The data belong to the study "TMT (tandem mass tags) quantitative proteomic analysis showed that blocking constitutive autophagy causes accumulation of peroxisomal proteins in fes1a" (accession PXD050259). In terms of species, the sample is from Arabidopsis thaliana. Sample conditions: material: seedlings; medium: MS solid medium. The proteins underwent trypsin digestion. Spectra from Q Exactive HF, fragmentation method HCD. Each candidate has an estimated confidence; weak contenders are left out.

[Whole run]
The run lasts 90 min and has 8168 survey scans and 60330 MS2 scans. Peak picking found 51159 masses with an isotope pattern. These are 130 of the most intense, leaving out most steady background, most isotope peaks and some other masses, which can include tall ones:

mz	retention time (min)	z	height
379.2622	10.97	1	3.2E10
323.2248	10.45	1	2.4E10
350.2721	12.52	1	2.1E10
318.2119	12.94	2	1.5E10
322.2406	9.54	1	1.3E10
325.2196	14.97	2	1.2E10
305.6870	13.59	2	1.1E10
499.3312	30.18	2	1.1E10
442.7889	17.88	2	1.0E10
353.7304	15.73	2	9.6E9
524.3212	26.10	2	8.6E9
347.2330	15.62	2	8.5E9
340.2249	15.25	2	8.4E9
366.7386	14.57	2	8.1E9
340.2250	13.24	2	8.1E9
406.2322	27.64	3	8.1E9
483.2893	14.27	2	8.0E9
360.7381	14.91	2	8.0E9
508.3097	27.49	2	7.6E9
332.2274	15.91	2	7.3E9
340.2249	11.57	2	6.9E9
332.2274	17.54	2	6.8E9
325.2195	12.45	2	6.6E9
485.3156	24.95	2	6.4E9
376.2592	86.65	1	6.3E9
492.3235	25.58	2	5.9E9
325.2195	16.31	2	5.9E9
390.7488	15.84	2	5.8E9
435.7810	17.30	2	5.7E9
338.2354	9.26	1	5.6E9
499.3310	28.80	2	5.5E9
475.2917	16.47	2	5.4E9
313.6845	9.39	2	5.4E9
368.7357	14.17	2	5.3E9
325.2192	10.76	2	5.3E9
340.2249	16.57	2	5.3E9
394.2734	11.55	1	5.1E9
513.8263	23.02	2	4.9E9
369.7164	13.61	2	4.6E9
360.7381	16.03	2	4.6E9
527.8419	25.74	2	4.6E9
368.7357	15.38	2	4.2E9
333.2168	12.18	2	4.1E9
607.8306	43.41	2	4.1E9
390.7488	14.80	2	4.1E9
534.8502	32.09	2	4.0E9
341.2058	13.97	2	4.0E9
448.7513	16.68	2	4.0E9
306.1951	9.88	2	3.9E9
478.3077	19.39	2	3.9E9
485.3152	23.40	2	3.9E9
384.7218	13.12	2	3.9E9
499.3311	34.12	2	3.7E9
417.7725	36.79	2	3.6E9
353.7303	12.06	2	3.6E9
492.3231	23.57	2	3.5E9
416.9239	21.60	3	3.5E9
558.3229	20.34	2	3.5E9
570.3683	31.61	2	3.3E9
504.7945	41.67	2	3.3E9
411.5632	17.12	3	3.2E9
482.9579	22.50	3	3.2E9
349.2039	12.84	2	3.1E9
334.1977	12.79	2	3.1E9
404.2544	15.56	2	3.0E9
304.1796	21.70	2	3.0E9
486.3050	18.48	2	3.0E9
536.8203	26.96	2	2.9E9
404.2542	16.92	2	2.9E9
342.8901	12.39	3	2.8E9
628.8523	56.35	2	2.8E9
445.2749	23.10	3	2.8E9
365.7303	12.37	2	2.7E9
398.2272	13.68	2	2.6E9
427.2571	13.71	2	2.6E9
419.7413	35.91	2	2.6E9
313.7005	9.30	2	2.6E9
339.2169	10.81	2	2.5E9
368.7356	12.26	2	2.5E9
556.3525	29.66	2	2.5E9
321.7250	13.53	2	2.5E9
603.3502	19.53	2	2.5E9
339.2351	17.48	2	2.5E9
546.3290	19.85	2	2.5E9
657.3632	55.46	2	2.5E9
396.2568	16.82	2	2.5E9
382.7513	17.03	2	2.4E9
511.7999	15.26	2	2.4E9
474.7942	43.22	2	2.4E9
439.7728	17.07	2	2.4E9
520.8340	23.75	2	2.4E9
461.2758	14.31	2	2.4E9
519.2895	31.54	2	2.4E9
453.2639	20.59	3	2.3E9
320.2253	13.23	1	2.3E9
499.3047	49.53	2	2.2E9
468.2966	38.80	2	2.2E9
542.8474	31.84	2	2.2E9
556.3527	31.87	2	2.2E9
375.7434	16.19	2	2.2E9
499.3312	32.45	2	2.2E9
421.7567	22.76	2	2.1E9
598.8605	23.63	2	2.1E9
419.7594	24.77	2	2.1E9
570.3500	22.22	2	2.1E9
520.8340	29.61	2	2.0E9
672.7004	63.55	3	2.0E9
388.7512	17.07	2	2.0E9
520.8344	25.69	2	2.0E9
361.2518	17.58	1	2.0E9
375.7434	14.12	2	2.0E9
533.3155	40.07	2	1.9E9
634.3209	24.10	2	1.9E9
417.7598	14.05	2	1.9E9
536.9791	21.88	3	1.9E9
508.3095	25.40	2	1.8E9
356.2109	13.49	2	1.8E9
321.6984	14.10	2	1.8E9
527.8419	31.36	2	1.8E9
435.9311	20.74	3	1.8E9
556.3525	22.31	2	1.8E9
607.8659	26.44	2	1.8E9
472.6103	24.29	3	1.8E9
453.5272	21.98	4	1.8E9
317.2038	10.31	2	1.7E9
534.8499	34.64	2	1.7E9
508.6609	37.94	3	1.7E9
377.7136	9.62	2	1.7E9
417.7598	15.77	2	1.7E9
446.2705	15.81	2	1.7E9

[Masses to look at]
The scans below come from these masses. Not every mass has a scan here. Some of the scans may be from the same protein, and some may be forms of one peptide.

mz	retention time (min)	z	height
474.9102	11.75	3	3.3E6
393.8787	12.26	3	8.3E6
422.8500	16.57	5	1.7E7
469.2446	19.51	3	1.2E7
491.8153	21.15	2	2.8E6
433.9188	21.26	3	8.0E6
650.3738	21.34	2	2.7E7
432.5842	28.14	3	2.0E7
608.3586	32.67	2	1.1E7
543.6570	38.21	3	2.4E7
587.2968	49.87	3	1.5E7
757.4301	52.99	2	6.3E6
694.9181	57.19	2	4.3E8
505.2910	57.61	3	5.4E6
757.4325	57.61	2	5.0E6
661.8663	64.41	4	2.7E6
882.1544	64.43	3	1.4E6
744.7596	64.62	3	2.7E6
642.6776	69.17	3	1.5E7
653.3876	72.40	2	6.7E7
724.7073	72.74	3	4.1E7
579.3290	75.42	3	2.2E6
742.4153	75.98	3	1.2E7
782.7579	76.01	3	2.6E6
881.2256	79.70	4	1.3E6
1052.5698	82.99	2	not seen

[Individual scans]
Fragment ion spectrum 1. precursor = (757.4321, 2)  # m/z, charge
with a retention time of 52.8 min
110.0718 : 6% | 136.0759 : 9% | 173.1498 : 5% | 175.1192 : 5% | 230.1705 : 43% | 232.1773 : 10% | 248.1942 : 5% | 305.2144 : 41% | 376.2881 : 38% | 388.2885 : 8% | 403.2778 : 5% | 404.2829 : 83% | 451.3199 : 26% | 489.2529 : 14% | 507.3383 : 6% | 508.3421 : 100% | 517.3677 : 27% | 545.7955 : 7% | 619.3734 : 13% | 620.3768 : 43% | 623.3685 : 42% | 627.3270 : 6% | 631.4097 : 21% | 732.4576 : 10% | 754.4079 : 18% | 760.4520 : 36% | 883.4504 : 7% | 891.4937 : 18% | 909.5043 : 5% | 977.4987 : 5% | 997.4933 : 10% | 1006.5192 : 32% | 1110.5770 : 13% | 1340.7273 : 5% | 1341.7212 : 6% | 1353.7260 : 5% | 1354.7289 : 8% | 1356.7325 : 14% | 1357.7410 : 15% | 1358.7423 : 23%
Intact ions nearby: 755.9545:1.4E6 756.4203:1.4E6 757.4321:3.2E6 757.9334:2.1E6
Explained peaks: 451.32 = y1, 508.34 = y2, 623.37 = y3, 754.41 = y4, 883.45 = y5, 997.49 = y6, 1110.58 = y7, 404.28 = b1, 517.37 = b2, 631.41 = b3, 760.45 = b4, 891.49 = b5, 1006.52 = b6, 376.29 = a1, 732.46 = a4, 305.21 = tag ion
Proposed sequence: [TMTpro]-VLNEMN[Deamidated]GK[TMTpro] (99%)
Source protein: Polyadenylate-binding protein 4 (PAB4, O22173)

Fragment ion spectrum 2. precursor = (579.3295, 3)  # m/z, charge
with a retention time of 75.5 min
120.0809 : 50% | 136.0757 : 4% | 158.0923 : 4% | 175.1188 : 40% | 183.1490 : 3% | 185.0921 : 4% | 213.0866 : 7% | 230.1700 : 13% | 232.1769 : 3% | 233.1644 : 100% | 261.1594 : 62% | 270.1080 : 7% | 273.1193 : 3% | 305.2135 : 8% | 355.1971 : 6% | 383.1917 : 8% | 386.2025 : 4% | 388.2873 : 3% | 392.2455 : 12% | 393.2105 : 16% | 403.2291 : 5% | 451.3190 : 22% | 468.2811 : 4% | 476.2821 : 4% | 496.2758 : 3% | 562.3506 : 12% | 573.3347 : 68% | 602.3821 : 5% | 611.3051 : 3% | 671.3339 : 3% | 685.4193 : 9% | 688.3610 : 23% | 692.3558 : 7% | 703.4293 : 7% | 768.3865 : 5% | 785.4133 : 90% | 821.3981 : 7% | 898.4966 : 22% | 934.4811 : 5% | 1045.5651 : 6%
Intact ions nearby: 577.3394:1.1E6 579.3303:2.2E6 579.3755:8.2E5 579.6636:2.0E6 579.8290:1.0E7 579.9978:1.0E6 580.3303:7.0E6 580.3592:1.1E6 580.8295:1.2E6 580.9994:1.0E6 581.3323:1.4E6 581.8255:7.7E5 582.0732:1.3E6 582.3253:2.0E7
Explained peaks: 175.12 = y1, 476.28 = y4, 692.36 = y6, 821.40 = y7, 934.48 = y8, 392.25 = b1, 602.38 = b3, 703.43 = b4, 158.09 = y1-NH3, 685.42 = b4-H2O, 305.21 = tag ion
Proposed sequence: [TMTpro]-SPLTVLESESTIR (99%)
Source protein: Probable galacturonosyltransferase 10 (GAUT10, Q9SKT6)

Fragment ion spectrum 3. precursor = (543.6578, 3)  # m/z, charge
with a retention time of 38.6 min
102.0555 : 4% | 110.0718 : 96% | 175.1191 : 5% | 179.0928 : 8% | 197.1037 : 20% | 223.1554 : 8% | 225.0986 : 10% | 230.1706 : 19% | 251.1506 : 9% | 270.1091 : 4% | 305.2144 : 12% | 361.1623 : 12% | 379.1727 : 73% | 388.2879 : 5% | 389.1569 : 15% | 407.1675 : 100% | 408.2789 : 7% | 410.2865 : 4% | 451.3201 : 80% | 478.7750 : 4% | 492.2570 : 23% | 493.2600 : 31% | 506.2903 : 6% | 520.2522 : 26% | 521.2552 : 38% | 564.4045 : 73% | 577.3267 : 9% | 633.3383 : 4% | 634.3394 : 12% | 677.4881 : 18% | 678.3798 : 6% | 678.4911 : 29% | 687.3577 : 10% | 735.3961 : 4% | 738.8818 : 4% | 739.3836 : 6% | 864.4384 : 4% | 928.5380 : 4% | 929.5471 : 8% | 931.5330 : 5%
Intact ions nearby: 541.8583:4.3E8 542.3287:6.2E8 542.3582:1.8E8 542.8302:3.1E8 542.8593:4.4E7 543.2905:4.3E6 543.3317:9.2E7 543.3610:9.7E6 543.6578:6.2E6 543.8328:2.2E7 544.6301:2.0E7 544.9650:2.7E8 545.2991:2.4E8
Explained peaks: 451.32 = y1, 564.40 = y2, 506.29 = b2, 577.33 = b3, 678.38 = b4, 735.40 = b5, 864.44 = b6, 102.06 = imm. E, 305.21 = tag ion
Proposed sequence: [TMTpro]-NSATGETVIK[TMTpro] isolated at M+1 (99%)
Source protein: Eukaryotic peptide chain release factor subunit 1-1 (ERF1-1, Q39097)

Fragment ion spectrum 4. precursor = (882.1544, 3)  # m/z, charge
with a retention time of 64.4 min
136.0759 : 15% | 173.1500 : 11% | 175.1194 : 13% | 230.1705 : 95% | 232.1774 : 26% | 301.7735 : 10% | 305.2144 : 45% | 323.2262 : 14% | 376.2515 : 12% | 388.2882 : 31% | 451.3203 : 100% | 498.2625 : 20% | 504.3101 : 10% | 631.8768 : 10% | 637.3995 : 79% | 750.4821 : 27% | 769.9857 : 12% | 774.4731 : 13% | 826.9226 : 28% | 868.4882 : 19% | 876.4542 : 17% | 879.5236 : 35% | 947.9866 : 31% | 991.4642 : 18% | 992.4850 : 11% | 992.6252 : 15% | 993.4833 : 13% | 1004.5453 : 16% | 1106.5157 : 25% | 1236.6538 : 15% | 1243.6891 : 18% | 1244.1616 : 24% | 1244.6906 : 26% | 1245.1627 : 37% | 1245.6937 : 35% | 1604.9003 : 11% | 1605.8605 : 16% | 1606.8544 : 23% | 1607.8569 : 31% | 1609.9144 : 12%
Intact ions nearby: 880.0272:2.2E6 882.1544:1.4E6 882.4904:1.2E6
Explained peaks: 451.32 = y1, 637.40 = y2, 750.48 = y3, 879.52 = y4, 992.63 = y5, 769.99 = y7^2, 991.46 = b6, 826.92 = b9^2, 947.99 = b11^2, 305.21 = tag ion
Proposed sequence: [Acetyl]-GDK[TMTpro]NDDDK[TMTpro]NIEIWK[TMTpro] (99%)
Source protein: Eukaryotic peptide chain release factor subunit 1-1 (ERF1-1, Q39097)

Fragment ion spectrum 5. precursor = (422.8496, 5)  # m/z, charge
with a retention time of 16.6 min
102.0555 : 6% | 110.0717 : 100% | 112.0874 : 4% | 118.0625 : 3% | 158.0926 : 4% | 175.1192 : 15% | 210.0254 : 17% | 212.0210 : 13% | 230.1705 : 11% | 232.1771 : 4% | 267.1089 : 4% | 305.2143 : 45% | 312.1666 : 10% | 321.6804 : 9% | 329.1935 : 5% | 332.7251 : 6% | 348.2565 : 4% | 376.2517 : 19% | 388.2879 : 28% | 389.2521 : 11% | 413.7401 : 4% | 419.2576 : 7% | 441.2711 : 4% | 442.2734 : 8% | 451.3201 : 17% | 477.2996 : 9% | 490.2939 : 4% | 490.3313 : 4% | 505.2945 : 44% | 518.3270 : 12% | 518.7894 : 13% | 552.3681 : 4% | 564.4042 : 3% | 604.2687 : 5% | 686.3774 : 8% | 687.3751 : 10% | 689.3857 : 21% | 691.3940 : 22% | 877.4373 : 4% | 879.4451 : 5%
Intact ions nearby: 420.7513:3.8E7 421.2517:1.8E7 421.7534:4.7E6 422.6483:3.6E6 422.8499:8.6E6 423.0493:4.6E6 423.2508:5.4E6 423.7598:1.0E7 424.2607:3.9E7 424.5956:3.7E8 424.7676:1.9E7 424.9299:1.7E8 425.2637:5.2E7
Explained peaks: 451.32 = y1, 332.73 = y3^2, 518.79 = y6^2, 490.29 = y7^3, 376.25 = b1, 505.29 = b2, 321.68 = b3^2, 348.26 = a1, 477.30 = a2, 267.11 = internal-EH, 102.06 = imm. E, 110.07 = imm. H, 112.09 = imm. R-NH3, 305.21 = tag ion
Proposed sequence: [TMTpro]-AEHK[TMTpro]NEEGRK[TMTpro] (99%)
Source protein: hypothetical protein (AXX17_At3g09720, A0A384KII4)

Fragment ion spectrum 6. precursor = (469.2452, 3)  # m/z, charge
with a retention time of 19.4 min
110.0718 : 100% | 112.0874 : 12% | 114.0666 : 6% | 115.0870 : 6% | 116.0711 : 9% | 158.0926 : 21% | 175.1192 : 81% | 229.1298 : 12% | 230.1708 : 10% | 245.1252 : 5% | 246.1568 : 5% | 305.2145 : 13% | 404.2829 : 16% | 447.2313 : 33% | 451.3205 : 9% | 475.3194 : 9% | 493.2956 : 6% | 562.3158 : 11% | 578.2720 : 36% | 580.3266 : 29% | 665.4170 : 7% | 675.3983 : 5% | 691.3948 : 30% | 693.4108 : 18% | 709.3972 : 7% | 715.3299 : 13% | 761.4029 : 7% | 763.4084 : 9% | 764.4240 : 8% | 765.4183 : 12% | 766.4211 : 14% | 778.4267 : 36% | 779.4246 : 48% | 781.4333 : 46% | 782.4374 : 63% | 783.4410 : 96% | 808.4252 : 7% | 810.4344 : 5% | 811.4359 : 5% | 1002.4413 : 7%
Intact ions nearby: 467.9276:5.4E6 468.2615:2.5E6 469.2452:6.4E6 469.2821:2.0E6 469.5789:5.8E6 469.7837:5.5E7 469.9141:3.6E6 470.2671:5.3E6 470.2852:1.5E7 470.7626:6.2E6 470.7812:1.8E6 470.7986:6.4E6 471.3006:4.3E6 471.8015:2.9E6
Explained peaks: 175.12 = y1, 447.23 = y4, 578.27 = y5, 715.33 = y6, 1002.44 = y9, 404.28 = b1, 475.32 = b2, 691.39 = b4, 158.09 = y1-NH3, 245.13 = y2-NH3, 110.07 = imm. H, 112.09 = imm. R-NH3, 305.21 = tag ion
Proposed sequence: [TMTpro]-VATDHMGQSR (99%)
Source protein: Polyadenylate-binding protein 4 (PAB4, O22173)

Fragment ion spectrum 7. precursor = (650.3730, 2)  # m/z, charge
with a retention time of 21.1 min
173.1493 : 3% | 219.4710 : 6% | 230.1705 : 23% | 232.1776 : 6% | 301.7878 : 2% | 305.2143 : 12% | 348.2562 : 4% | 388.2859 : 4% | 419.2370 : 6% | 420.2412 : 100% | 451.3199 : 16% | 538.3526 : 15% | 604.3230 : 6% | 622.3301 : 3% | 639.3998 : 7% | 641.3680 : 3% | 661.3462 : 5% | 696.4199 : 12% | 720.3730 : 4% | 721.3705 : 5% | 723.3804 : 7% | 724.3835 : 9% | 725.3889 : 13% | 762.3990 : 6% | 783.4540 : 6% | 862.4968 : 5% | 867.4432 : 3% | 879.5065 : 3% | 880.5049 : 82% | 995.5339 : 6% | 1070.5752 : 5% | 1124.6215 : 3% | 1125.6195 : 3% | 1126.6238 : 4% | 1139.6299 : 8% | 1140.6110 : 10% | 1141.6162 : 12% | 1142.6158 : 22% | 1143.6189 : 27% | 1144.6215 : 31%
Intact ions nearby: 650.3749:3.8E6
Explained peaks: 451.32 = y1, 538.35 = y2, 639.40 = y3, 696.42 = y4, 783.45 = y5, 880.50 = y6, 420.24 = b1, 604.32 = b3, 661.35 = b4, 762.40 = b5, 862.50 = y6-H2O, 641.37 = prec-H2O^2, 305.21 = tag ion
Proposed sequence: [TMTpro]-DPSGTSK[TMTpro] (99%)
Source protein: Polyadenylate-binding protein 4 (PAB4, O22173)

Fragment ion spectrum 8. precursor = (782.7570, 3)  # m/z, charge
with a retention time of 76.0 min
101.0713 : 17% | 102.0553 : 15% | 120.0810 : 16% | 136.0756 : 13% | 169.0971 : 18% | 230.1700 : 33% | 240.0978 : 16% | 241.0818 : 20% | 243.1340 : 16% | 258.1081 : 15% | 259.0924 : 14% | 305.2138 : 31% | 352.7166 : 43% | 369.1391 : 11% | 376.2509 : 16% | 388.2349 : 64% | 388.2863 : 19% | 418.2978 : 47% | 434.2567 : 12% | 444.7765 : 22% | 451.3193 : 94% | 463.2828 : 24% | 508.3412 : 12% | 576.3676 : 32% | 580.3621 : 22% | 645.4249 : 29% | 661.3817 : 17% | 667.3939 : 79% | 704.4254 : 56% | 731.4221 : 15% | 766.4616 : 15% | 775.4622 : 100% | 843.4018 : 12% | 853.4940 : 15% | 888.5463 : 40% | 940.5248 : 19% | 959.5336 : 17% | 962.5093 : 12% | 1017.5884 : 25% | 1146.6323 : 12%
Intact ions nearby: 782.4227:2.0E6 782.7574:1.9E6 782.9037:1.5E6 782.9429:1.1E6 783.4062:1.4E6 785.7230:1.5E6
Explained peaks: 451.32 = y1, 580.36 = y2, 667.39 = y3, 766.46 = y4, 853.49 = y5, 940.52 = y6, 376.25 = b1, 463.28 = b2, 576.37 = b3, 704.43 = b4, 775.46 = b5, 888.55 = b6, 1017.59 = b7, 1146.63 = b8, 240.10 = internal-EQ-H2O, 241.08 = internal-EE-H2O, 243.13 = internal-LE, 258.11 = internal-EQ, 259.09 = internal-EE, 101.07 = imm. Q, 102.06 = imm. E, 305.21 = tag ion
Proposed sequence: [TMTpro]-ASIQALEEQMSSVSEK[TMTpro] isolated at M+1 (99%)
Source protein: Probable galacturonosyltransferase 10 (GAUT10, Q9SKT6)

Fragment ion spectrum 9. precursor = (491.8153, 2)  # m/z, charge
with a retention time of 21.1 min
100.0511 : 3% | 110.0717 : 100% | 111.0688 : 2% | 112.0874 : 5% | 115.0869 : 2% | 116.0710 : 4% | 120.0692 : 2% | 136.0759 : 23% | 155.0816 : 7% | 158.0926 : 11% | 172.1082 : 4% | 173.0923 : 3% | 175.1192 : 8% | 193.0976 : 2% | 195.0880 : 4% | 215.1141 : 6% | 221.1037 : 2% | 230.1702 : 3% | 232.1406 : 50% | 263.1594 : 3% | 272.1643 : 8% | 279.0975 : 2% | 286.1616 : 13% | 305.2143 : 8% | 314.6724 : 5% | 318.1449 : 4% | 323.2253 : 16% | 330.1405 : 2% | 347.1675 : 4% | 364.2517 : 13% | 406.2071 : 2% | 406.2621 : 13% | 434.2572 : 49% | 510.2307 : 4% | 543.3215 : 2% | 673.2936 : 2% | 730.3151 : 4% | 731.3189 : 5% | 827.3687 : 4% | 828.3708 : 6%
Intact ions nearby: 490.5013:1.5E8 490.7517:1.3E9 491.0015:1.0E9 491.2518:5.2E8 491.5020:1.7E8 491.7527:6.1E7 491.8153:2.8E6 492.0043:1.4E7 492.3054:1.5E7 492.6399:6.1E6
Explained peaks: -
Proposed sequence: unidentified

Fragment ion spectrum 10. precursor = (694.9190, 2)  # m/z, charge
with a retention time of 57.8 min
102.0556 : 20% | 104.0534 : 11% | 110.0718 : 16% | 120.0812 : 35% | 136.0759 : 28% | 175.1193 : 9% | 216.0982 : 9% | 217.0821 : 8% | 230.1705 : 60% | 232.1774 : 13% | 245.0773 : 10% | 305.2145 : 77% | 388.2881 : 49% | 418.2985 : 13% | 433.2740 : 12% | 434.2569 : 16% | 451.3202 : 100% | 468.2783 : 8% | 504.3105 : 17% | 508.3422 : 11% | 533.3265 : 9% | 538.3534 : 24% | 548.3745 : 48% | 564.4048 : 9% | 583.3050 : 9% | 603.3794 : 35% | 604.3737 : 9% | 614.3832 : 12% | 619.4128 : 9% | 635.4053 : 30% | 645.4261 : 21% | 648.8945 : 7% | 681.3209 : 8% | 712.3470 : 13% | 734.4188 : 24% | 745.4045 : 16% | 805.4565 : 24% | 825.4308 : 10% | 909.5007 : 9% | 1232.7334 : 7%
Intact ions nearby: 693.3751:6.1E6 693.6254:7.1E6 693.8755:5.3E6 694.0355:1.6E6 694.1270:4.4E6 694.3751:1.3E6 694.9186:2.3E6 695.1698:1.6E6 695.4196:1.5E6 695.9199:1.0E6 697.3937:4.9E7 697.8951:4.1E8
Explained peaks: -
Proposed sequence: unknown

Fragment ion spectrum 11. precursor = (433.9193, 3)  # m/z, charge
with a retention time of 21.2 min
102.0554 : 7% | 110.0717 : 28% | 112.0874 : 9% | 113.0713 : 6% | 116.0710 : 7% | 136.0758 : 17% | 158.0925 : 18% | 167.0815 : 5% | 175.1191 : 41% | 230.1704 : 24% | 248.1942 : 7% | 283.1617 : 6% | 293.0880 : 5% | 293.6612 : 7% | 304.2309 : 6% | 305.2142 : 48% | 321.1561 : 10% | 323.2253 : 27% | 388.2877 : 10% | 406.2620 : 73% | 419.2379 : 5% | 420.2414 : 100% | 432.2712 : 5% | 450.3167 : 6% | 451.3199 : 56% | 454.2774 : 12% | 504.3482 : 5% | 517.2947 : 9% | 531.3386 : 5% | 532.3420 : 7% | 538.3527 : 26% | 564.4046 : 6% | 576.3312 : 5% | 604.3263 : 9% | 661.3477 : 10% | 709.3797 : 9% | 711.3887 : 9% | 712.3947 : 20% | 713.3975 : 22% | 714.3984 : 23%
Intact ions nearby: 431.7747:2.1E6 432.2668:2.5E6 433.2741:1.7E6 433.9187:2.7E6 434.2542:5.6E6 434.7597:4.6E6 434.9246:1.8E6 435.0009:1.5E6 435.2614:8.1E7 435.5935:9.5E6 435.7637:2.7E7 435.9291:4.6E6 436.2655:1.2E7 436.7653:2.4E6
Same neutral mass as scan 7, at another charge and at about the same time. Shared peaks include scan 7's b1, b3, b4, y1 and y2.
Explained peaks: 451.32 = y1, 538.35 = y2, 420.24 = b1, 517.29 = b2, 604.33 = b3, 661.35 = b4, 576.33 = a3, 305.21 = tag ion
Proposed sequence: [TMTpro]-DPSGTSK[TMTpro] (99%)
Source protein: Polyadenylate-binding protein 4 (PAB4, O22173)

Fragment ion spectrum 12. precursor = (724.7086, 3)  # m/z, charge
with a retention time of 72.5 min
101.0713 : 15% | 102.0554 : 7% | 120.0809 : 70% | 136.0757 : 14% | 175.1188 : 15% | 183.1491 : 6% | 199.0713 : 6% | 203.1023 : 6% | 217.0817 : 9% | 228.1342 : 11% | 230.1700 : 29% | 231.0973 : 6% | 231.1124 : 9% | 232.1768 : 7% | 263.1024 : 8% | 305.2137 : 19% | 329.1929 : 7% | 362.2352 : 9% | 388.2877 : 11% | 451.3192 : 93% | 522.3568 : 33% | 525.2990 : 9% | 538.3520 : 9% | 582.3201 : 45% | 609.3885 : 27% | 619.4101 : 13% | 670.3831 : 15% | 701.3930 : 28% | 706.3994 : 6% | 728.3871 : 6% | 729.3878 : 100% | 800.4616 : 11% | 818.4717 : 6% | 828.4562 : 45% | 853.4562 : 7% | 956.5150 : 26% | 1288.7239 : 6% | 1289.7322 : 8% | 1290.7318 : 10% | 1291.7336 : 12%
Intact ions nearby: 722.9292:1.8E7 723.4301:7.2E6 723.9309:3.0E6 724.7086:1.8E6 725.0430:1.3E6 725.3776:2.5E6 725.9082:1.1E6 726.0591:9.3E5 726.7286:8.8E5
Explained peaks: 451.32 = y1, 522.36 = y2, 609.39 = y3, 853.46 = y5, 362.24 = b1, 525.30 = b2, 582.32 = b3, 729.39 = b4, 828.46 = b5, 956.52 = b6, 706.40 = y4-H2O, 701.39 = a4, 800.46 = a5, 199.07 = internal-DT-H2O, 203.10 = internal-TE-CO, 217.08 = internal-DT, 228.13 = internal-VQ, 231.10 = internal-TE, 263.10 = internal-FD, 101.07 = imm. Q, 102.06 = imm. E, 120.08 = imm. F, 136.08 = imm. Y, 305.21 = tag ion
Proposed sequence: [TMTpro]-GYGFVQFDTEDSAK[TMTpro] (99%)
Source protein: Polyadenylate-binding protein 4 (PAB4, O22173)

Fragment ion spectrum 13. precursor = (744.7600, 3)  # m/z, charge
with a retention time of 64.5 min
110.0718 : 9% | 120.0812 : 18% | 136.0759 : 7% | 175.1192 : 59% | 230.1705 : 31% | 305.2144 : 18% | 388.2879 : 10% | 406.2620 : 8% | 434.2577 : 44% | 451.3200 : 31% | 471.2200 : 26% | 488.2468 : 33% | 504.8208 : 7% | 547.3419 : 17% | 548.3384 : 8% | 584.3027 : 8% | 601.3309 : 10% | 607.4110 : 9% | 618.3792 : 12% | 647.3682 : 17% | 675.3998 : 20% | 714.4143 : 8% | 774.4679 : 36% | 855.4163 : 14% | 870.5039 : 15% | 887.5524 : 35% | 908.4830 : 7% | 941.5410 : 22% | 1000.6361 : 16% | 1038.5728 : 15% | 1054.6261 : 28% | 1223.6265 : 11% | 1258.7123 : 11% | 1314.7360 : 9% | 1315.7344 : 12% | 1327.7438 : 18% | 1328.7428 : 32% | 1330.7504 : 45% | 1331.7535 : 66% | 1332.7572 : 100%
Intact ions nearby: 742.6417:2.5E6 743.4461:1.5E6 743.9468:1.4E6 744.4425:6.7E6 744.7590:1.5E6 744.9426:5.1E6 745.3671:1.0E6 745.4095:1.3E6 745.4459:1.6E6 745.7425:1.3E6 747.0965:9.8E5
Explained peaks: 175.12 = y1, 908.48 = y8, 1223.63 = y11, 504.82 = b4^2, 548.34 = b5^2, 136.08 = imm. Y, 305.21 = tag ion
Proposed sequence: [TMTpro]-K[TMTpro]GVDSVEGVEATLYR isolated at M+1 (70%)
Source protein: Probable NAD(P)H dehydrogenase (quinone) FQR1-like 2 (At4g36750, O23207), if the peptide is right

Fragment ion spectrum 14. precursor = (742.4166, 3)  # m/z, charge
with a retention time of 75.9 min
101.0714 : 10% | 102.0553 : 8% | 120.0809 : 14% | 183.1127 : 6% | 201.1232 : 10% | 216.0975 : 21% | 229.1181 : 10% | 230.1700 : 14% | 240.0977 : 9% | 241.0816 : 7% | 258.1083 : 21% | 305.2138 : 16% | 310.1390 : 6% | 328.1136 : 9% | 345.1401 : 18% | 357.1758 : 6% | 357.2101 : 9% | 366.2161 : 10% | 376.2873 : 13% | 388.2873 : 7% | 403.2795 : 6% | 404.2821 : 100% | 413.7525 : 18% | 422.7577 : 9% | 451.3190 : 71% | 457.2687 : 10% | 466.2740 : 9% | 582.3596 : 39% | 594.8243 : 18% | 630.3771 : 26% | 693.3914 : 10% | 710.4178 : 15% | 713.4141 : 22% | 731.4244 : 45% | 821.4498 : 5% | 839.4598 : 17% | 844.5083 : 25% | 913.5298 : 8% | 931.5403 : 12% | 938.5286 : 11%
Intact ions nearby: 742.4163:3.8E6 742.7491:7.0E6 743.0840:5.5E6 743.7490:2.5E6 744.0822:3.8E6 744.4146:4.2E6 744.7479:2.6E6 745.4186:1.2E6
Explained peaks: 451.32 = y1, 582.36 = y2, 710.42 = y3, 839.46 = y4, 938.53 = y5, 404.28 = b1, 630.38 = b3, 731.42 = b4, 844.51 = b5, 931.54 = b6, 693.39 = y3-NH3, 821.45 = y4-H2O, 713.41 = b4-H2O, 913.53 = b6-H2O, 376.29 = a1, 183.11 = internal-LS-H2O, 201.12 = internal-LS, 216.10 = internal-SQ, 229.12 = internal-EV, 240.10 = internal-QE-H2O, 258.11 = internal-QE, 345.14 = internal-SQE, 357.18 = internal-QEV, 101.07 = imm. Q, 102.06 = imm. E, 305.21 = tag ion
Proposed sequence: [TMTpro]-VPETLSQEVVEQMK[TMTpro] (99%)
Source protein: Probable NAD(P)H dehydrogenase (quinone) FQR1-like 2 (At4g36750, O23207)

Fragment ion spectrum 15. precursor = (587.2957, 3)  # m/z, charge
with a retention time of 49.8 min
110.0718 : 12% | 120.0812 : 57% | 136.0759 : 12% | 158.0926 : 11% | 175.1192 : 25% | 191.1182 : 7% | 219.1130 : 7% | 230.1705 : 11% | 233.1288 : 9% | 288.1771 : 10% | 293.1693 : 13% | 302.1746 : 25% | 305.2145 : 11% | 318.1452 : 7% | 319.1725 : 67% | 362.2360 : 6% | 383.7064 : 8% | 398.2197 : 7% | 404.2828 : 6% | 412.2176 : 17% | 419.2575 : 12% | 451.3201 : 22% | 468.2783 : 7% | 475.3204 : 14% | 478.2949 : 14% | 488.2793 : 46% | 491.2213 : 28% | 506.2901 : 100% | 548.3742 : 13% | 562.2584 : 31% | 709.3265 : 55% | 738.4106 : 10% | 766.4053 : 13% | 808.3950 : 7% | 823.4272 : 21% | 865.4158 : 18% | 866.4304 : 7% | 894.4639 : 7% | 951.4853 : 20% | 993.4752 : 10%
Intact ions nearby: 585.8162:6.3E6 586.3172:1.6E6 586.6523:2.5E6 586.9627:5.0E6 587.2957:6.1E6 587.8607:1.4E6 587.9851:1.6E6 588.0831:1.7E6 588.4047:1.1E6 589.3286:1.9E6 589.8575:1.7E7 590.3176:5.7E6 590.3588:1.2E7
Explained peaks: 175.12 = y1, 319.17 = y3, 491.22 = y5, 562.26 = y6, 709.33 = y7, 808.40 = y8, 865.42 = y9, 993.48 = y11, 362.24 = b1, 419.26 = b2, 506.29 = b3, 766.41 = b5, 823.43 = b6, 894.46 = b7, 951.49 = b8, 158.09 = y1-NH3, 488.28 = b3-H2O, 478.29 = a3, 738.41 = a5, 191.12 = internal-FA-CO, 219.11 = internal-FA, 318.15 = internal-PYG, 120.08 = imm. F, 136.08 = imm. Y, 305.21 = tag ion
Proposed sequence: [TMTpro]-GGSPYGAGVFAGDGSR isolated at M+1 (99%)
Source protein: Probable NAD(P)H dehydrogenase (quinone) FQR1-like 2 (At4g36750, O23207)

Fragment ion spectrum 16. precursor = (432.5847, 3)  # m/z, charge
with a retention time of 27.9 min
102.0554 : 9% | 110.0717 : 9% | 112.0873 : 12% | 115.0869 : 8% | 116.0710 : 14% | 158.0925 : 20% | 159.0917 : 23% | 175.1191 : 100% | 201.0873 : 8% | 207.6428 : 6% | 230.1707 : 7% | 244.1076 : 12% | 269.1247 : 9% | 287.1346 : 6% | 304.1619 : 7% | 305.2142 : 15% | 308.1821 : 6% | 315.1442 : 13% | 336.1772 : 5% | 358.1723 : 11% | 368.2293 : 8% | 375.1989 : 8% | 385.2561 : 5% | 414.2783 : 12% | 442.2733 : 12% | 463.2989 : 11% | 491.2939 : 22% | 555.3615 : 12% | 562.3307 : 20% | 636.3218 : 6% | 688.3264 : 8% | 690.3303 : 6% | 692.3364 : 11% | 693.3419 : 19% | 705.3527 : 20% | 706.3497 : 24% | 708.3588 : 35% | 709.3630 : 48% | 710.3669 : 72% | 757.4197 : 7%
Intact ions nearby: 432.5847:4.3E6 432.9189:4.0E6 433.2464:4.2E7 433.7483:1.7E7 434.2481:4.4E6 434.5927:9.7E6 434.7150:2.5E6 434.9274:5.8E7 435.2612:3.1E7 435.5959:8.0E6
Explained peaks: 175.12 = y1, 385.26 = y3, 555.36 = y5, 757.42 = y7, 442.27 = b1, 158.09 = y1-NH3, 368.23 = y3-NH3, 414.28 = a1, 110.07 = imm. H, 112.09 = imm. R-NH3, 305.21 = tag ion
Proposed sequence: [TMTpro]-HPSDGIPLR (99%)
Source protein: hypothetical protein (AXX17_At3g09720, A0A384KII4)

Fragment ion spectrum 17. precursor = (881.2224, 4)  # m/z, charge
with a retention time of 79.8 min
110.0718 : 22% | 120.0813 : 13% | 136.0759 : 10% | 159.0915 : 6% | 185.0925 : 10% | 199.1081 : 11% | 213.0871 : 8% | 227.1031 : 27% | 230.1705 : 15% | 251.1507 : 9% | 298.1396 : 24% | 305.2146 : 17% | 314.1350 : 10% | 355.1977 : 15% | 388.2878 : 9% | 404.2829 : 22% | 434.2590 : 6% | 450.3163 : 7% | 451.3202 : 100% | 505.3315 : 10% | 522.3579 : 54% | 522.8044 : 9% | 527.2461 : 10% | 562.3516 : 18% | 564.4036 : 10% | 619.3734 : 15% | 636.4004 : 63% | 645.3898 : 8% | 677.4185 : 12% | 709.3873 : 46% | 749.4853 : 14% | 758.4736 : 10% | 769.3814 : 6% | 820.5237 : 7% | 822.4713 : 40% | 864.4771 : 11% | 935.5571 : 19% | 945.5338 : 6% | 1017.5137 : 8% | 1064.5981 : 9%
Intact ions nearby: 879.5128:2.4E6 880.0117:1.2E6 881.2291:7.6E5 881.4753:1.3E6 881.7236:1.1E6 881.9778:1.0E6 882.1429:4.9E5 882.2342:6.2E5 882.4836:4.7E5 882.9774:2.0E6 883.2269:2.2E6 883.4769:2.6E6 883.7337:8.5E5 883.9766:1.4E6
Explained peaks: 451.32 = y1, 522.36 = y2, 636.40 = y3, 749.49 = y4, 820.52 = y5, 404.28 = b1, 505.33 = b2, 562.35 = b3, 709.39 = b4, 822.47 = b5, 935.56 = b6, 1064.60 = b7, 1017.51 = b15^2, 619.37 = y3-NH3, 645.39 = b4-CH4SO, 758.47 = b5-CH4SO, 185.09 = internal-SP, 199.11 = internal-PE-CO, 227.10 = internal-PE, 251.15 = internal-LH, 298.14 = internal-PEA, 314.14 = internal-ESP, 110.07 = imm. H, 305.21 = tag ion
Proposed sequence: [TMTpro]-VTGM[Oxidation]LLEM[Oxidation]DQTEVLHLLESPEALNAK[TMTpro] (99%)
Source protein: Polyadenylate-binding protein 4 (PAB4, O22173)

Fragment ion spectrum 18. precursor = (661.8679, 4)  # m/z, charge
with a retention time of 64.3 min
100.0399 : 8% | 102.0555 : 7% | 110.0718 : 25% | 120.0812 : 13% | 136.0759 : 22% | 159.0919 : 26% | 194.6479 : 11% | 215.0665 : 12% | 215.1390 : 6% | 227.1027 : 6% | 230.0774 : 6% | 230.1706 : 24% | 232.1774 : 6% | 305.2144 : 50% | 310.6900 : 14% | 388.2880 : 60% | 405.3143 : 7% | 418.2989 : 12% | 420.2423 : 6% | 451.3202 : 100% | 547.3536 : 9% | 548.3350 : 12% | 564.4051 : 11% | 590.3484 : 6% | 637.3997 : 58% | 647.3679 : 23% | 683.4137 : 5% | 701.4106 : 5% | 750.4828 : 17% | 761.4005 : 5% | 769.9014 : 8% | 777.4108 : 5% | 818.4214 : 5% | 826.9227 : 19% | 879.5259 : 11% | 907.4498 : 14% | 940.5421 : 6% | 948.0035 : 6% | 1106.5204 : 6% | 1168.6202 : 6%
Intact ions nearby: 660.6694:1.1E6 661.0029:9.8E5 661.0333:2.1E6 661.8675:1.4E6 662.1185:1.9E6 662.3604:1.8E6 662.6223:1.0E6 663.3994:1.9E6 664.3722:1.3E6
Same neutral mass as scan 4, at another charge and at about the same time. The peaks in common include scan 4's b9^2, y1, y2, y3 and y4.
Explained peaks: 451.32 = y1, 637.40 = y2, 750.48 = y3, 879.53 = y4, 100.04 = b1, 215.07 = b2, 647.37 = b3, 769.90 = b8^2, 826.92 = b9^2, 310.69 = y2-NH3^2, 230.08 = internal-ND, 547.35 = internal-K[TMTpro]N, 548.34 = internal-DK[TMTpro], 777.41 = internal-DK[TMTpro]ND, 102.06 = imm. E, 159.09 = imm. W, 305.21 = tag ion
Proposed sequence: [Acetyl]-GDK[TMTpro]NDDDK[TMTpro]NIEIWK[TMTpro] (99%)
Source protein: Eukaryotic peptide chain release factor subunit 1-1 (ERF1-1, Q39097)

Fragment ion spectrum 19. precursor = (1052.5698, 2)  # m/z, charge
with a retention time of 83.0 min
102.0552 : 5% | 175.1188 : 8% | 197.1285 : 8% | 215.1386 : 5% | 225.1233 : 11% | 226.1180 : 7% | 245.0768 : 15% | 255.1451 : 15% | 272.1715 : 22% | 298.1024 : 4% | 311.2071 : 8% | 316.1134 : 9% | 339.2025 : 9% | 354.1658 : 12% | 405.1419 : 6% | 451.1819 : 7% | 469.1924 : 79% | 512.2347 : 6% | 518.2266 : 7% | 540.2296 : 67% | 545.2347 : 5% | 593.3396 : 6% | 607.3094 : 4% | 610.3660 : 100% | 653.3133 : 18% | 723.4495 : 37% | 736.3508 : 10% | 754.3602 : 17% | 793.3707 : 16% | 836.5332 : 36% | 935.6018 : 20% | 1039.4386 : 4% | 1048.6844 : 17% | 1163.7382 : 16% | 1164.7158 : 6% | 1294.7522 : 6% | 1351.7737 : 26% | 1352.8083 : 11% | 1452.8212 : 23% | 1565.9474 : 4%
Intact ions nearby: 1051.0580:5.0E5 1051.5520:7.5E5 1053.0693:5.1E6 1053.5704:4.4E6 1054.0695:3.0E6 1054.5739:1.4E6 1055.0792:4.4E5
Explained peaks: -
Proposed sequence: no peptide assigned

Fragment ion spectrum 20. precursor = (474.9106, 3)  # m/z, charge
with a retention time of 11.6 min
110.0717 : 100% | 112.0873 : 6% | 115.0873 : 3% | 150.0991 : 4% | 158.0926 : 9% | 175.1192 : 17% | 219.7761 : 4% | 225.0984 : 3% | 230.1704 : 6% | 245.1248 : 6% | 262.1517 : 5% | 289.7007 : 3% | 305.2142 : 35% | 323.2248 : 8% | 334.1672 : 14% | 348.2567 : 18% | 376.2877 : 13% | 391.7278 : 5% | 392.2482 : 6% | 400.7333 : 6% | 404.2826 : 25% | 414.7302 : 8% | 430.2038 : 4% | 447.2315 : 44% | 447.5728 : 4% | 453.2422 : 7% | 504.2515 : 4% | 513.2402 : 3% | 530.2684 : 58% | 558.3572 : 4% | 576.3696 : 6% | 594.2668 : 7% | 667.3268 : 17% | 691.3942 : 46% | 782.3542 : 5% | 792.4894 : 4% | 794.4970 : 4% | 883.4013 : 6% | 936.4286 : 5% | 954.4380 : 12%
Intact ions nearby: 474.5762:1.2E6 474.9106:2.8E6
Explained peaks: 175.12 = y1, 262.15 = y2, 447.23 = y4, 594.27 = y5, 404.28 = b1, 576.37 = b3, 691.39 = b4, 414.73 = b5^2, 158.09 = y1-NH3, 245.12 = y2-NH3, 430.20 = y4-NH3, 530.27 = y5-CH4SO, 667.33 = y6-CH4SO, 782.35 = y7-CH4SO, 883.40 = y8-CH4SO, 954.44 = y9-CH4SO, 558.36 = b3-H2O, 376.29 = a1, 453.24 = prec-CH4SO^3, 110.07 = imm. H, 112.09 = imm. R-NH3, 305.21 = tag ion
Proposed sequence: [TMTpro]-VATDHM[Oxidation]GQSR isolated at M+1 (99%)
Source protein: Polyadenylate-binding protein 4 (PAB4, O22173)

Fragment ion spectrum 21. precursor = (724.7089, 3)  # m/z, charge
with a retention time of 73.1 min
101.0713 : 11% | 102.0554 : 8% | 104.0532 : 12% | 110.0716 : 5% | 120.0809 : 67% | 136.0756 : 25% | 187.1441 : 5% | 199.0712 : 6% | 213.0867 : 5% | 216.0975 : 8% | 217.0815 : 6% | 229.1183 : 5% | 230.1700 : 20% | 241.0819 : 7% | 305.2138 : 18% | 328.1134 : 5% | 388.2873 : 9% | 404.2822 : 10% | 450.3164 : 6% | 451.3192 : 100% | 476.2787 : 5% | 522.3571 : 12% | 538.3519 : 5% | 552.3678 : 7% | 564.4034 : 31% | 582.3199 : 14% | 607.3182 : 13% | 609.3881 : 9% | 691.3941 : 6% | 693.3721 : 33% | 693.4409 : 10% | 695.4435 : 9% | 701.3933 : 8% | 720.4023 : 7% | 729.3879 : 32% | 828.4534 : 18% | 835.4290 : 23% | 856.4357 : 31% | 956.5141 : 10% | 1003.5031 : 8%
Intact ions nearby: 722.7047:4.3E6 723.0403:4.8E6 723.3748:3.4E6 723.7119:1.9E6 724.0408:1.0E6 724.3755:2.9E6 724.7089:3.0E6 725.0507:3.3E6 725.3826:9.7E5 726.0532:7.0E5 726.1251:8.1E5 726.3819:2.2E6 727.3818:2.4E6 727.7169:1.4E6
Same precursor as scan 12. The peaks in common include that scan's b3, b4, b5, b6, y1, y2 and y3.
Explained peaks: 451.32 = y1, 522.36 = y2, 609.39 = y3, 582.32 = b3, 729.39 = b4, 828.45 = b5, 956.51 = b6, 701.39 = a4, 199.07 = internal-DT-H2O, 217.08 = internal-DT, 101.07 = imm. Q, 102.06 = imm. E, 120.08 = imm. F, 136.08 = imm. Y, 305.21 = tag ion
Proposed sequence: [TMTpro]-GYGFVQFDTEDSAK[TMTpro] (99%)
Source protein: Polyadenylate-binding protein 4 (PAB4, O22173)

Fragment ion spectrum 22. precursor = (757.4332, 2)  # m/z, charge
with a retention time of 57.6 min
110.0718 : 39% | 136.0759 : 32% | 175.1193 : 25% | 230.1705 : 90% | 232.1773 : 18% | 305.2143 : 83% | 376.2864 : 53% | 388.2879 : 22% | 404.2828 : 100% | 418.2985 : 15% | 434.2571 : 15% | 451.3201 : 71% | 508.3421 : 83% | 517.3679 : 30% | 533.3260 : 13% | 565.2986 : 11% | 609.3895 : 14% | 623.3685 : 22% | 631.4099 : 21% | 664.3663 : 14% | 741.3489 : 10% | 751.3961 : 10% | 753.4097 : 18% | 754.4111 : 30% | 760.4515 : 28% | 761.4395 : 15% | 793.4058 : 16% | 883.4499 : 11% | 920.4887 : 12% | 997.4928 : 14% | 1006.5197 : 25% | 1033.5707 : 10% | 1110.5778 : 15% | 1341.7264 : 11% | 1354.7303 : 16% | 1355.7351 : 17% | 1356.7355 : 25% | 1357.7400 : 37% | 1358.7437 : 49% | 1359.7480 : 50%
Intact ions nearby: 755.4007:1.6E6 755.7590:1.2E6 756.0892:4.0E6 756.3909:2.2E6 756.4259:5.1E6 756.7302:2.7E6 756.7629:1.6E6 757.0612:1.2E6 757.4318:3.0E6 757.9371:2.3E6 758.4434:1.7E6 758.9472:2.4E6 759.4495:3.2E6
Same precursor as scan 1, but 5 min later. Shared peaks include scan 1's b6, y1, y2, y3, y4, y5, y6 and y7.
Explained peaks: 451.32 = y1, 508.34 = y2, 623.37 = y3, 754.41 = y4, 883.45 = y5, 997.49 = y6, 1110.58 = y7, 404.28 = b1, 517.37 = b2, 631.41 = b3, 760.45 = b4, 1006.52 = b6, 376.29 = a1, 305.21 = tag ion
Proposed sequence: [TMTpro]-VLNEMN[Deamidated]GK[TMTpro] (99%)
Source protein: Polyadenylate-binding protein 4 (PAB4, O22173)

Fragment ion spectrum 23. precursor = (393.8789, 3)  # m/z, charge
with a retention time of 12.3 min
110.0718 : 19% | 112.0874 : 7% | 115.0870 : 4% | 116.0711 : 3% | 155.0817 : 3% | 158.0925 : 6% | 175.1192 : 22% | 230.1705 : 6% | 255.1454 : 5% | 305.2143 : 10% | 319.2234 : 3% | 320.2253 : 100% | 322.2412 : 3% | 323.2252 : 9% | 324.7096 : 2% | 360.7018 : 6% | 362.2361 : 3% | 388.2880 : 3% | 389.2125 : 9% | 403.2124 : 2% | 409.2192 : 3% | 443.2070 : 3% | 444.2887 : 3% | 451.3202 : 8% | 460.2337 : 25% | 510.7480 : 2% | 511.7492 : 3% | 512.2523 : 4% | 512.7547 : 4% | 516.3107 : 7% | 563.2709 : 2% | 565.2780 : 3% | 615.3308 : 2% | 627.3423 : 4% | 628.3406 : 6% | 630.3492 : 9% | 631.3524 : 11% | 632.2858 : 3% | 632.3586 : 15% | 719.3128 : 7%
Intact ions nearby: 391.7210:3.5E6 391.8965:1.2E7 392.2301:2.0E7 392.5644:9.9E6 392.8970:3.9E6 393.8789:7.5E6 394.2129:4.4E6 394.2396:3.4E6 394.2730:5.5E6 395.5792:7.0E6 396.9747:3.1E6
Explained peaks: 175.12 = y1, 403.21 = y3, 460.23 = y4, 632.29 = y6, 719.31 = y7, 360.70 = b4^2, 389.21 = b5^2, 158.09 = y1-NH3, 443.21 = y4-NH3, 112.09 = imm. R-NH3, 305.21 = tag ion
Proposed sequence: [TMTpro]-RSGDGPMR (99%)
Source protein: Polyadenylate-binding protein 4 (PAB4, O22173)

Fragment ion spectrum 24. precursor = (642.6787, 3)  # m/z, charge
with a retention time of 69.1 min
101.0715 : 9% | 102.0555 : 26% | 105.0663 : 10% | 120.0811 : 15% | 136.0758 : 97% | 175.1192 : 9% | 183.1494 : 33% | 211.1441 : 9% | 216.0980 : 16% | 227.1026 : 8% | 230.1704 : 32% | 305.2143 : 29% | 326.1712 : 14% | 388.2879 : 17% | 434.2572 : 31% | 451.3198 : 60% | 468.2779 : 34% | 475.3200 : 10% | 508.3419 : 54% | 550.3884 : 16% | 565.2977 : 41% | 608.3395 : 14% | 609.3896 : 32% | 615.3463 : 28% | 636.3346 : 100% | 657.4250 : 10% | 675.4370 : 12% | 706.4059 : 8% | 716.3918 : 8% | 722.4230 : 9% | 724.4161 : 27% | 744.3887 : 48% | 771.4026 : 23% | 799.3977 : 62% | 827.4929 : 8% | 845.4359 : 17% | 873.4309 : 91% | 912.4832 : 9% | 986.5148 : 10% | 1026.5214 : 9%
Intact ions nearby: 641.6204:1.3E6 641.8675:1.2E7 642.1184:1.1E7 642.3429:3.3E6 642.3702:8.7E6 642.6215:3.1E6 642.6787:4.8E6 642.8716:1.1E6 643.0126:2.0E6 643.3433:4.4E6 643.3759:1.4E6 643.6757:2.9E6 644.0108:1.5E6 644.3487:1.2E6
Explained peaks: 451.32 = y1, 508.34 = y2, 609.39 = y3, 724.42 = y4, 468.28 = b1, 615.35 = b2, 744.39 = b3, 873.43 = b4, 986.51 = b5, 706.41 = y4-H2O, 716.39 = a3, 845.44 = a4, 636.33 = prec-H2O^3, 216.10 = internal-SQ, 101.07 = imm. Q, 102.06 = imm. E, 120.08 = imm. F, 136.08 = imm. Y, 305.21 = tag ion
Proposed sequence: [TMTpro]-YFEEISQDTGK[TMTpro] isolated at M+1 (99%)
Source protein: Eukaryotic peptide chain release factor subunit 1-1 (ERF1-1, Q39097) (or a close relative)

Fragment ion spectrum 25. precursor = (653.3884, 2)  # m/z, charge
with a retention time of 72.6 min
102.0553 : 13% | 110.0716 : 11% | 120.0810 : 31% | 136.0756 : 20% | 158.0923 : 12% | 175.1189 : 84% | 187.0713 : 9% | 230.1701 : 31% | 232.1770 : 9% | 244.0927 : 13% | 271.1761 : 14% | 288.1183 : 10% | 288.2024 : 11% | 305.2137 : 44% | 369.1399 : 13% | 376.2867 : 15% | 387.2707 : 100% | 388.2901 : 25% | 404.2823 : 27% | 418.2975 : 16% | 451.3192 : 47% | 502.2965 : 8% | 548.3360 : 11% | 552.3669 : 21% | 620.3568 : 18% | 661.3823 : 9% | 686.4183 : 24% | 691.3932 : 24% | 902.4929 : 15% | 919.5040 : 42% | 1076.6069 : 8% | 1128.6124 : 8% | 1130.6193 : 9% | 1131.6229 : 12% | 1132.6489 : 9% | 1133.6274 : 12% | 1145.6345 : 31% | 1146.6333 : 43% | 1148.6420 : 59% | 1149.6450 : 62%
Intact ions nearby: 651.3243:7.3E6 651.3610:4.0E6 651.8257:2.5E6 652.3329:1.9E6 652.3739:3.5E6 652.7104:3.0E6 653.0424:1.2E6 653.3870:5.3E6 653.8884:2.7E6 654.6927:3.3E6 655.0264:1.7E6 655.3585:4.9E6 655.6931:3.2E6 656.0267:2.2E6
Explained peaks: 175.12 = y1, 288.20 = y2, 387.27 = y3, 502.30 = y4, 686.42 = y6, 902.49 = y8, 404.28 = b1, 620.36 = b3, 691.39 = b4, 919.50 = b6, 158.09 = y1-NH3, 271.18 = y2-NH3, 376.29 = a1, 288.12 = internal-SEA, 102.06 = imm. E, 305.21 = tag ion
Proposed sequence: [TMTpro]-VSEALDVLR (99%)
Source protein: Polyadenylate-binding protein 4 (PAB4, O22173) (or a close relative)

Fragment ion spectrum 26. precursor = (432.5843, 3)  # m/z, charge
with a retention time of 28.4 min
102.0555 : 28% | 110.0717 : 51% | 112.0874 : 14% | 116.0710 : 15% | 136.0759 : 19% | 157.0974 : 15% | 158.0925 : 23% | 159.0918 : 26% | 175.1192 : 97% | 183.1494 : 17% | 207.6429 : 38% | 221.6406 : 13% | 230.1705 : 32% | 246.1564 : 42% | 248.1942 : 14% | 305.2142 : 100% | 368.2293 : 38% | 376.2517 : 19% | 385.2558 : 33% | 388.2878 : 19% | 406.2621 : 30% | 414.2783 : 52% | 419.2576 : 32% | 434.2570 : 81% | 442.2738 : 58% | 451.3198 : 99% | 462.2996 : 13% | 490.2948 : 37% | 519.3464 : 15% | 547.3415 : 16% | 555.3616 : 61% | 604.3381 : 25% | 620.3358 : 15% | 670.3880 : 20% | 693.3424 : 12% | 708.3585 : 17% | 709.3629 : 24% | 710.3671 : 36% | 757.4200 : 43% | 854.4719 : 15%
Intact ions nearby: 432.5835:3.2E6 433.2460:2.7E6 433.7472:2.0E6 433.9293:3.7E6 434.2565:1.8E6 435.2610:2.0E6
Same precursor as scan 16. Shared peaks include scan 16's b1, y1, y3, y5 and y7.
Explained peaks: 175.12 = y1, 385.26 = y3, 555.36 = y5, 670.39 = y6, 757.42 = y7, 854.47 = y8, 442.27 = b1, 221.64 = b1^2, 158.09 = y1-NH3, 368.23 = y3-NH3, 414.28 = a1, 110.07 = imm. H, 112.09 = imm. R-NH3, 305.21 = tag ion
Proposed sequence: [TMTpro]-HPSDGIPLR (99%)
Source protein: hypothetical protein (AXX17_At3g09720, A0A384KII4)

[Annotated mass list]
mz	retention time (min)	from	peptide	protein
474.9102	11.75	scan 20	[TMTpro]-VATDHM[Oxidation]GQSR isolated at M+1	PAB4
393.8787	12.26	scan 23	[TMTpro]-RSGDGPMR	PAB4
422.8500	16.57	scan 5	[TMTpro]-AEHK[TMTpro]NEEGRK[TMTpro]	hypothetical protein (A0A384KII4)
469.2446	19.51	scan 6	[TMTpro]-VATDHMGQSR	PAB4
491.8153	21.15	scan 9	unlabelled	-
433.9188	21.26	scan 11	[TMTpro]-DPSGTSK[TMTpro]	PAB4
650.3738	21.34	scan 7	[TMTpro]-DPSGTSK[TMTpro]	PAB4
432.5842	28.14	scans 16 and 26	[TMTpro]-HPSDGIPLR	hypothetical protein (A0A384KII4)
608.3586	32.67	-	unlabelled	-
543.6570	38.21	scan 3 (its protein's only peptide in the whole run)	[TMTpro]-NSATGETVIK[TMTpro] isolated at M+1	ERF1-1 (rests on one peptide)
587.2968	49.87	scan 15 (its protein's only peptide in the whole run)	[TMTpro]-GGSPYGAGVFAGDGSR isolated at M+1	At4g36750 (rests on one peptide)
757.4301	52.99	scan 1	[TMTpro]-VLNEMN[Deamidated]GK[TMTpro]	PAB4
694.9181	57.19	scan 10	unlabelled	-
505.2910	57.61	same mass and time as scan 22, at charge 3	[TMTpro]-VLNEMN[Deamidated]GK[TMTpro]	PAB4
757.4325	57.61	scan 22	[TMTpro]-VLNEMN[Deamidated]GK[TMTpro]	PAB4
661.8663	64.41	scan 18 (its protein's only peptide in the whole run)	[Acetyl]-GDK[TMTpro]NDDDK[TMTpro]NIEIWK[TMTpro]	ERF1-1 (rests on one peptide)
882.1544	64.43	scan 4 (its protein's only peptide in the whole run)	[Acetyl]-GDK[TMTpro]NDDDK[TMTpro]NIEIWK[TMTpro]	ERF1-1 (rests on one peptide)
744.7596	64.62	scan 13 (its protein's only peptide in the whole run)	[TMTpro]-K[TMTpro]GVDSVEGVEATLYR isolated at M+1 (uncertain)	At4g36750, if the peptide is right (rests on one peptide)
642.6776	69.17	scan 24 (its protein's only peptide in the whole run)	[TMTpro]-YFEEISQDTGK[TMTpro] isolated at M+1	ERF1-1 (or a close relative) (rests on one peptide)
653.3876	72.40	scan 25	[TMTpro]-VSEALDVLR	PAB4 (or a close relative)
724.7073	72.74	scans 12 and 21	[TMTpro]-GYGFVQFDTEDSAK[TMTpro]	PAB4
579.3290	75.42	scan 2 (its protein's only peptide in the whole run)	[TMTpro]-SPLTVLESESTIR	GAUT10 (rests on one peptide)
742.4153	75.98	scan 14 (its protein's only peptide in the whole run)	[TMTpro]-VPETLSQEVVEQMK[TMTpro]	At4g36750 (rests on one peptide)
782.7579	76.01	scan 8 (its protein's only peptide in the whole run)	[TMTpro]-ASIQALEEQMSSVSEK[TMTpro] isolated at M+1	GAUT10 (rests on one peptide)
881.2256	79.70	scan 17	[TMTpro]-VTGM[Oxidation]LLEM[Oxidation]DQTEVLHLLESPEALNAK[TMTpro]	PAB4
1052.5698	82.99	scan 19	unlabelled	-

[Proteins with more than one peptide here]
- Scans 1, 6, 7, 11, 12, 17, 20, 21, 22, 23 and 25: 7 peptides of Polyadenylate-binding protein 4 (PAB4, O22173). These scans cover residues 165-188, 362-368, 384-391, 495-502 and 597-631 of its 662 residues. 1 of the peptides could also come from a close relative.
- Scans 2 and 8: 2 peptides of Probable galacturonosyltransferase 10 (GAUT10, Q9SKT6). These scans cover residues 124-136 and 161-176 of its 536 residues.
- Scans 3, 4, 18 and 24: 3 peptides of Eukaryotic peptide chain release factor subunit 1-1 (ERF1-1, Q39097). These scans cover residues 2-15, 291-301 and 336-345 of its 436 residues. 1 of the peptides could also come from a close relative.
- Scans 5, 16 and 26: 2 peptides of hypothetical protein (AXX17_At3g09720, A0A384KII4). These scans cover residues 17-26 and 59-67 of its 149 residues.
- Scans 14 and 15: 2 peptides of Probable NAD(P)H dehydrogenase (quinone) FQR1-like 2 (At4g36750, O23207). These scans cover residues 110-123 and 231-246 of its 273 residues. Scan 13 may belong here too.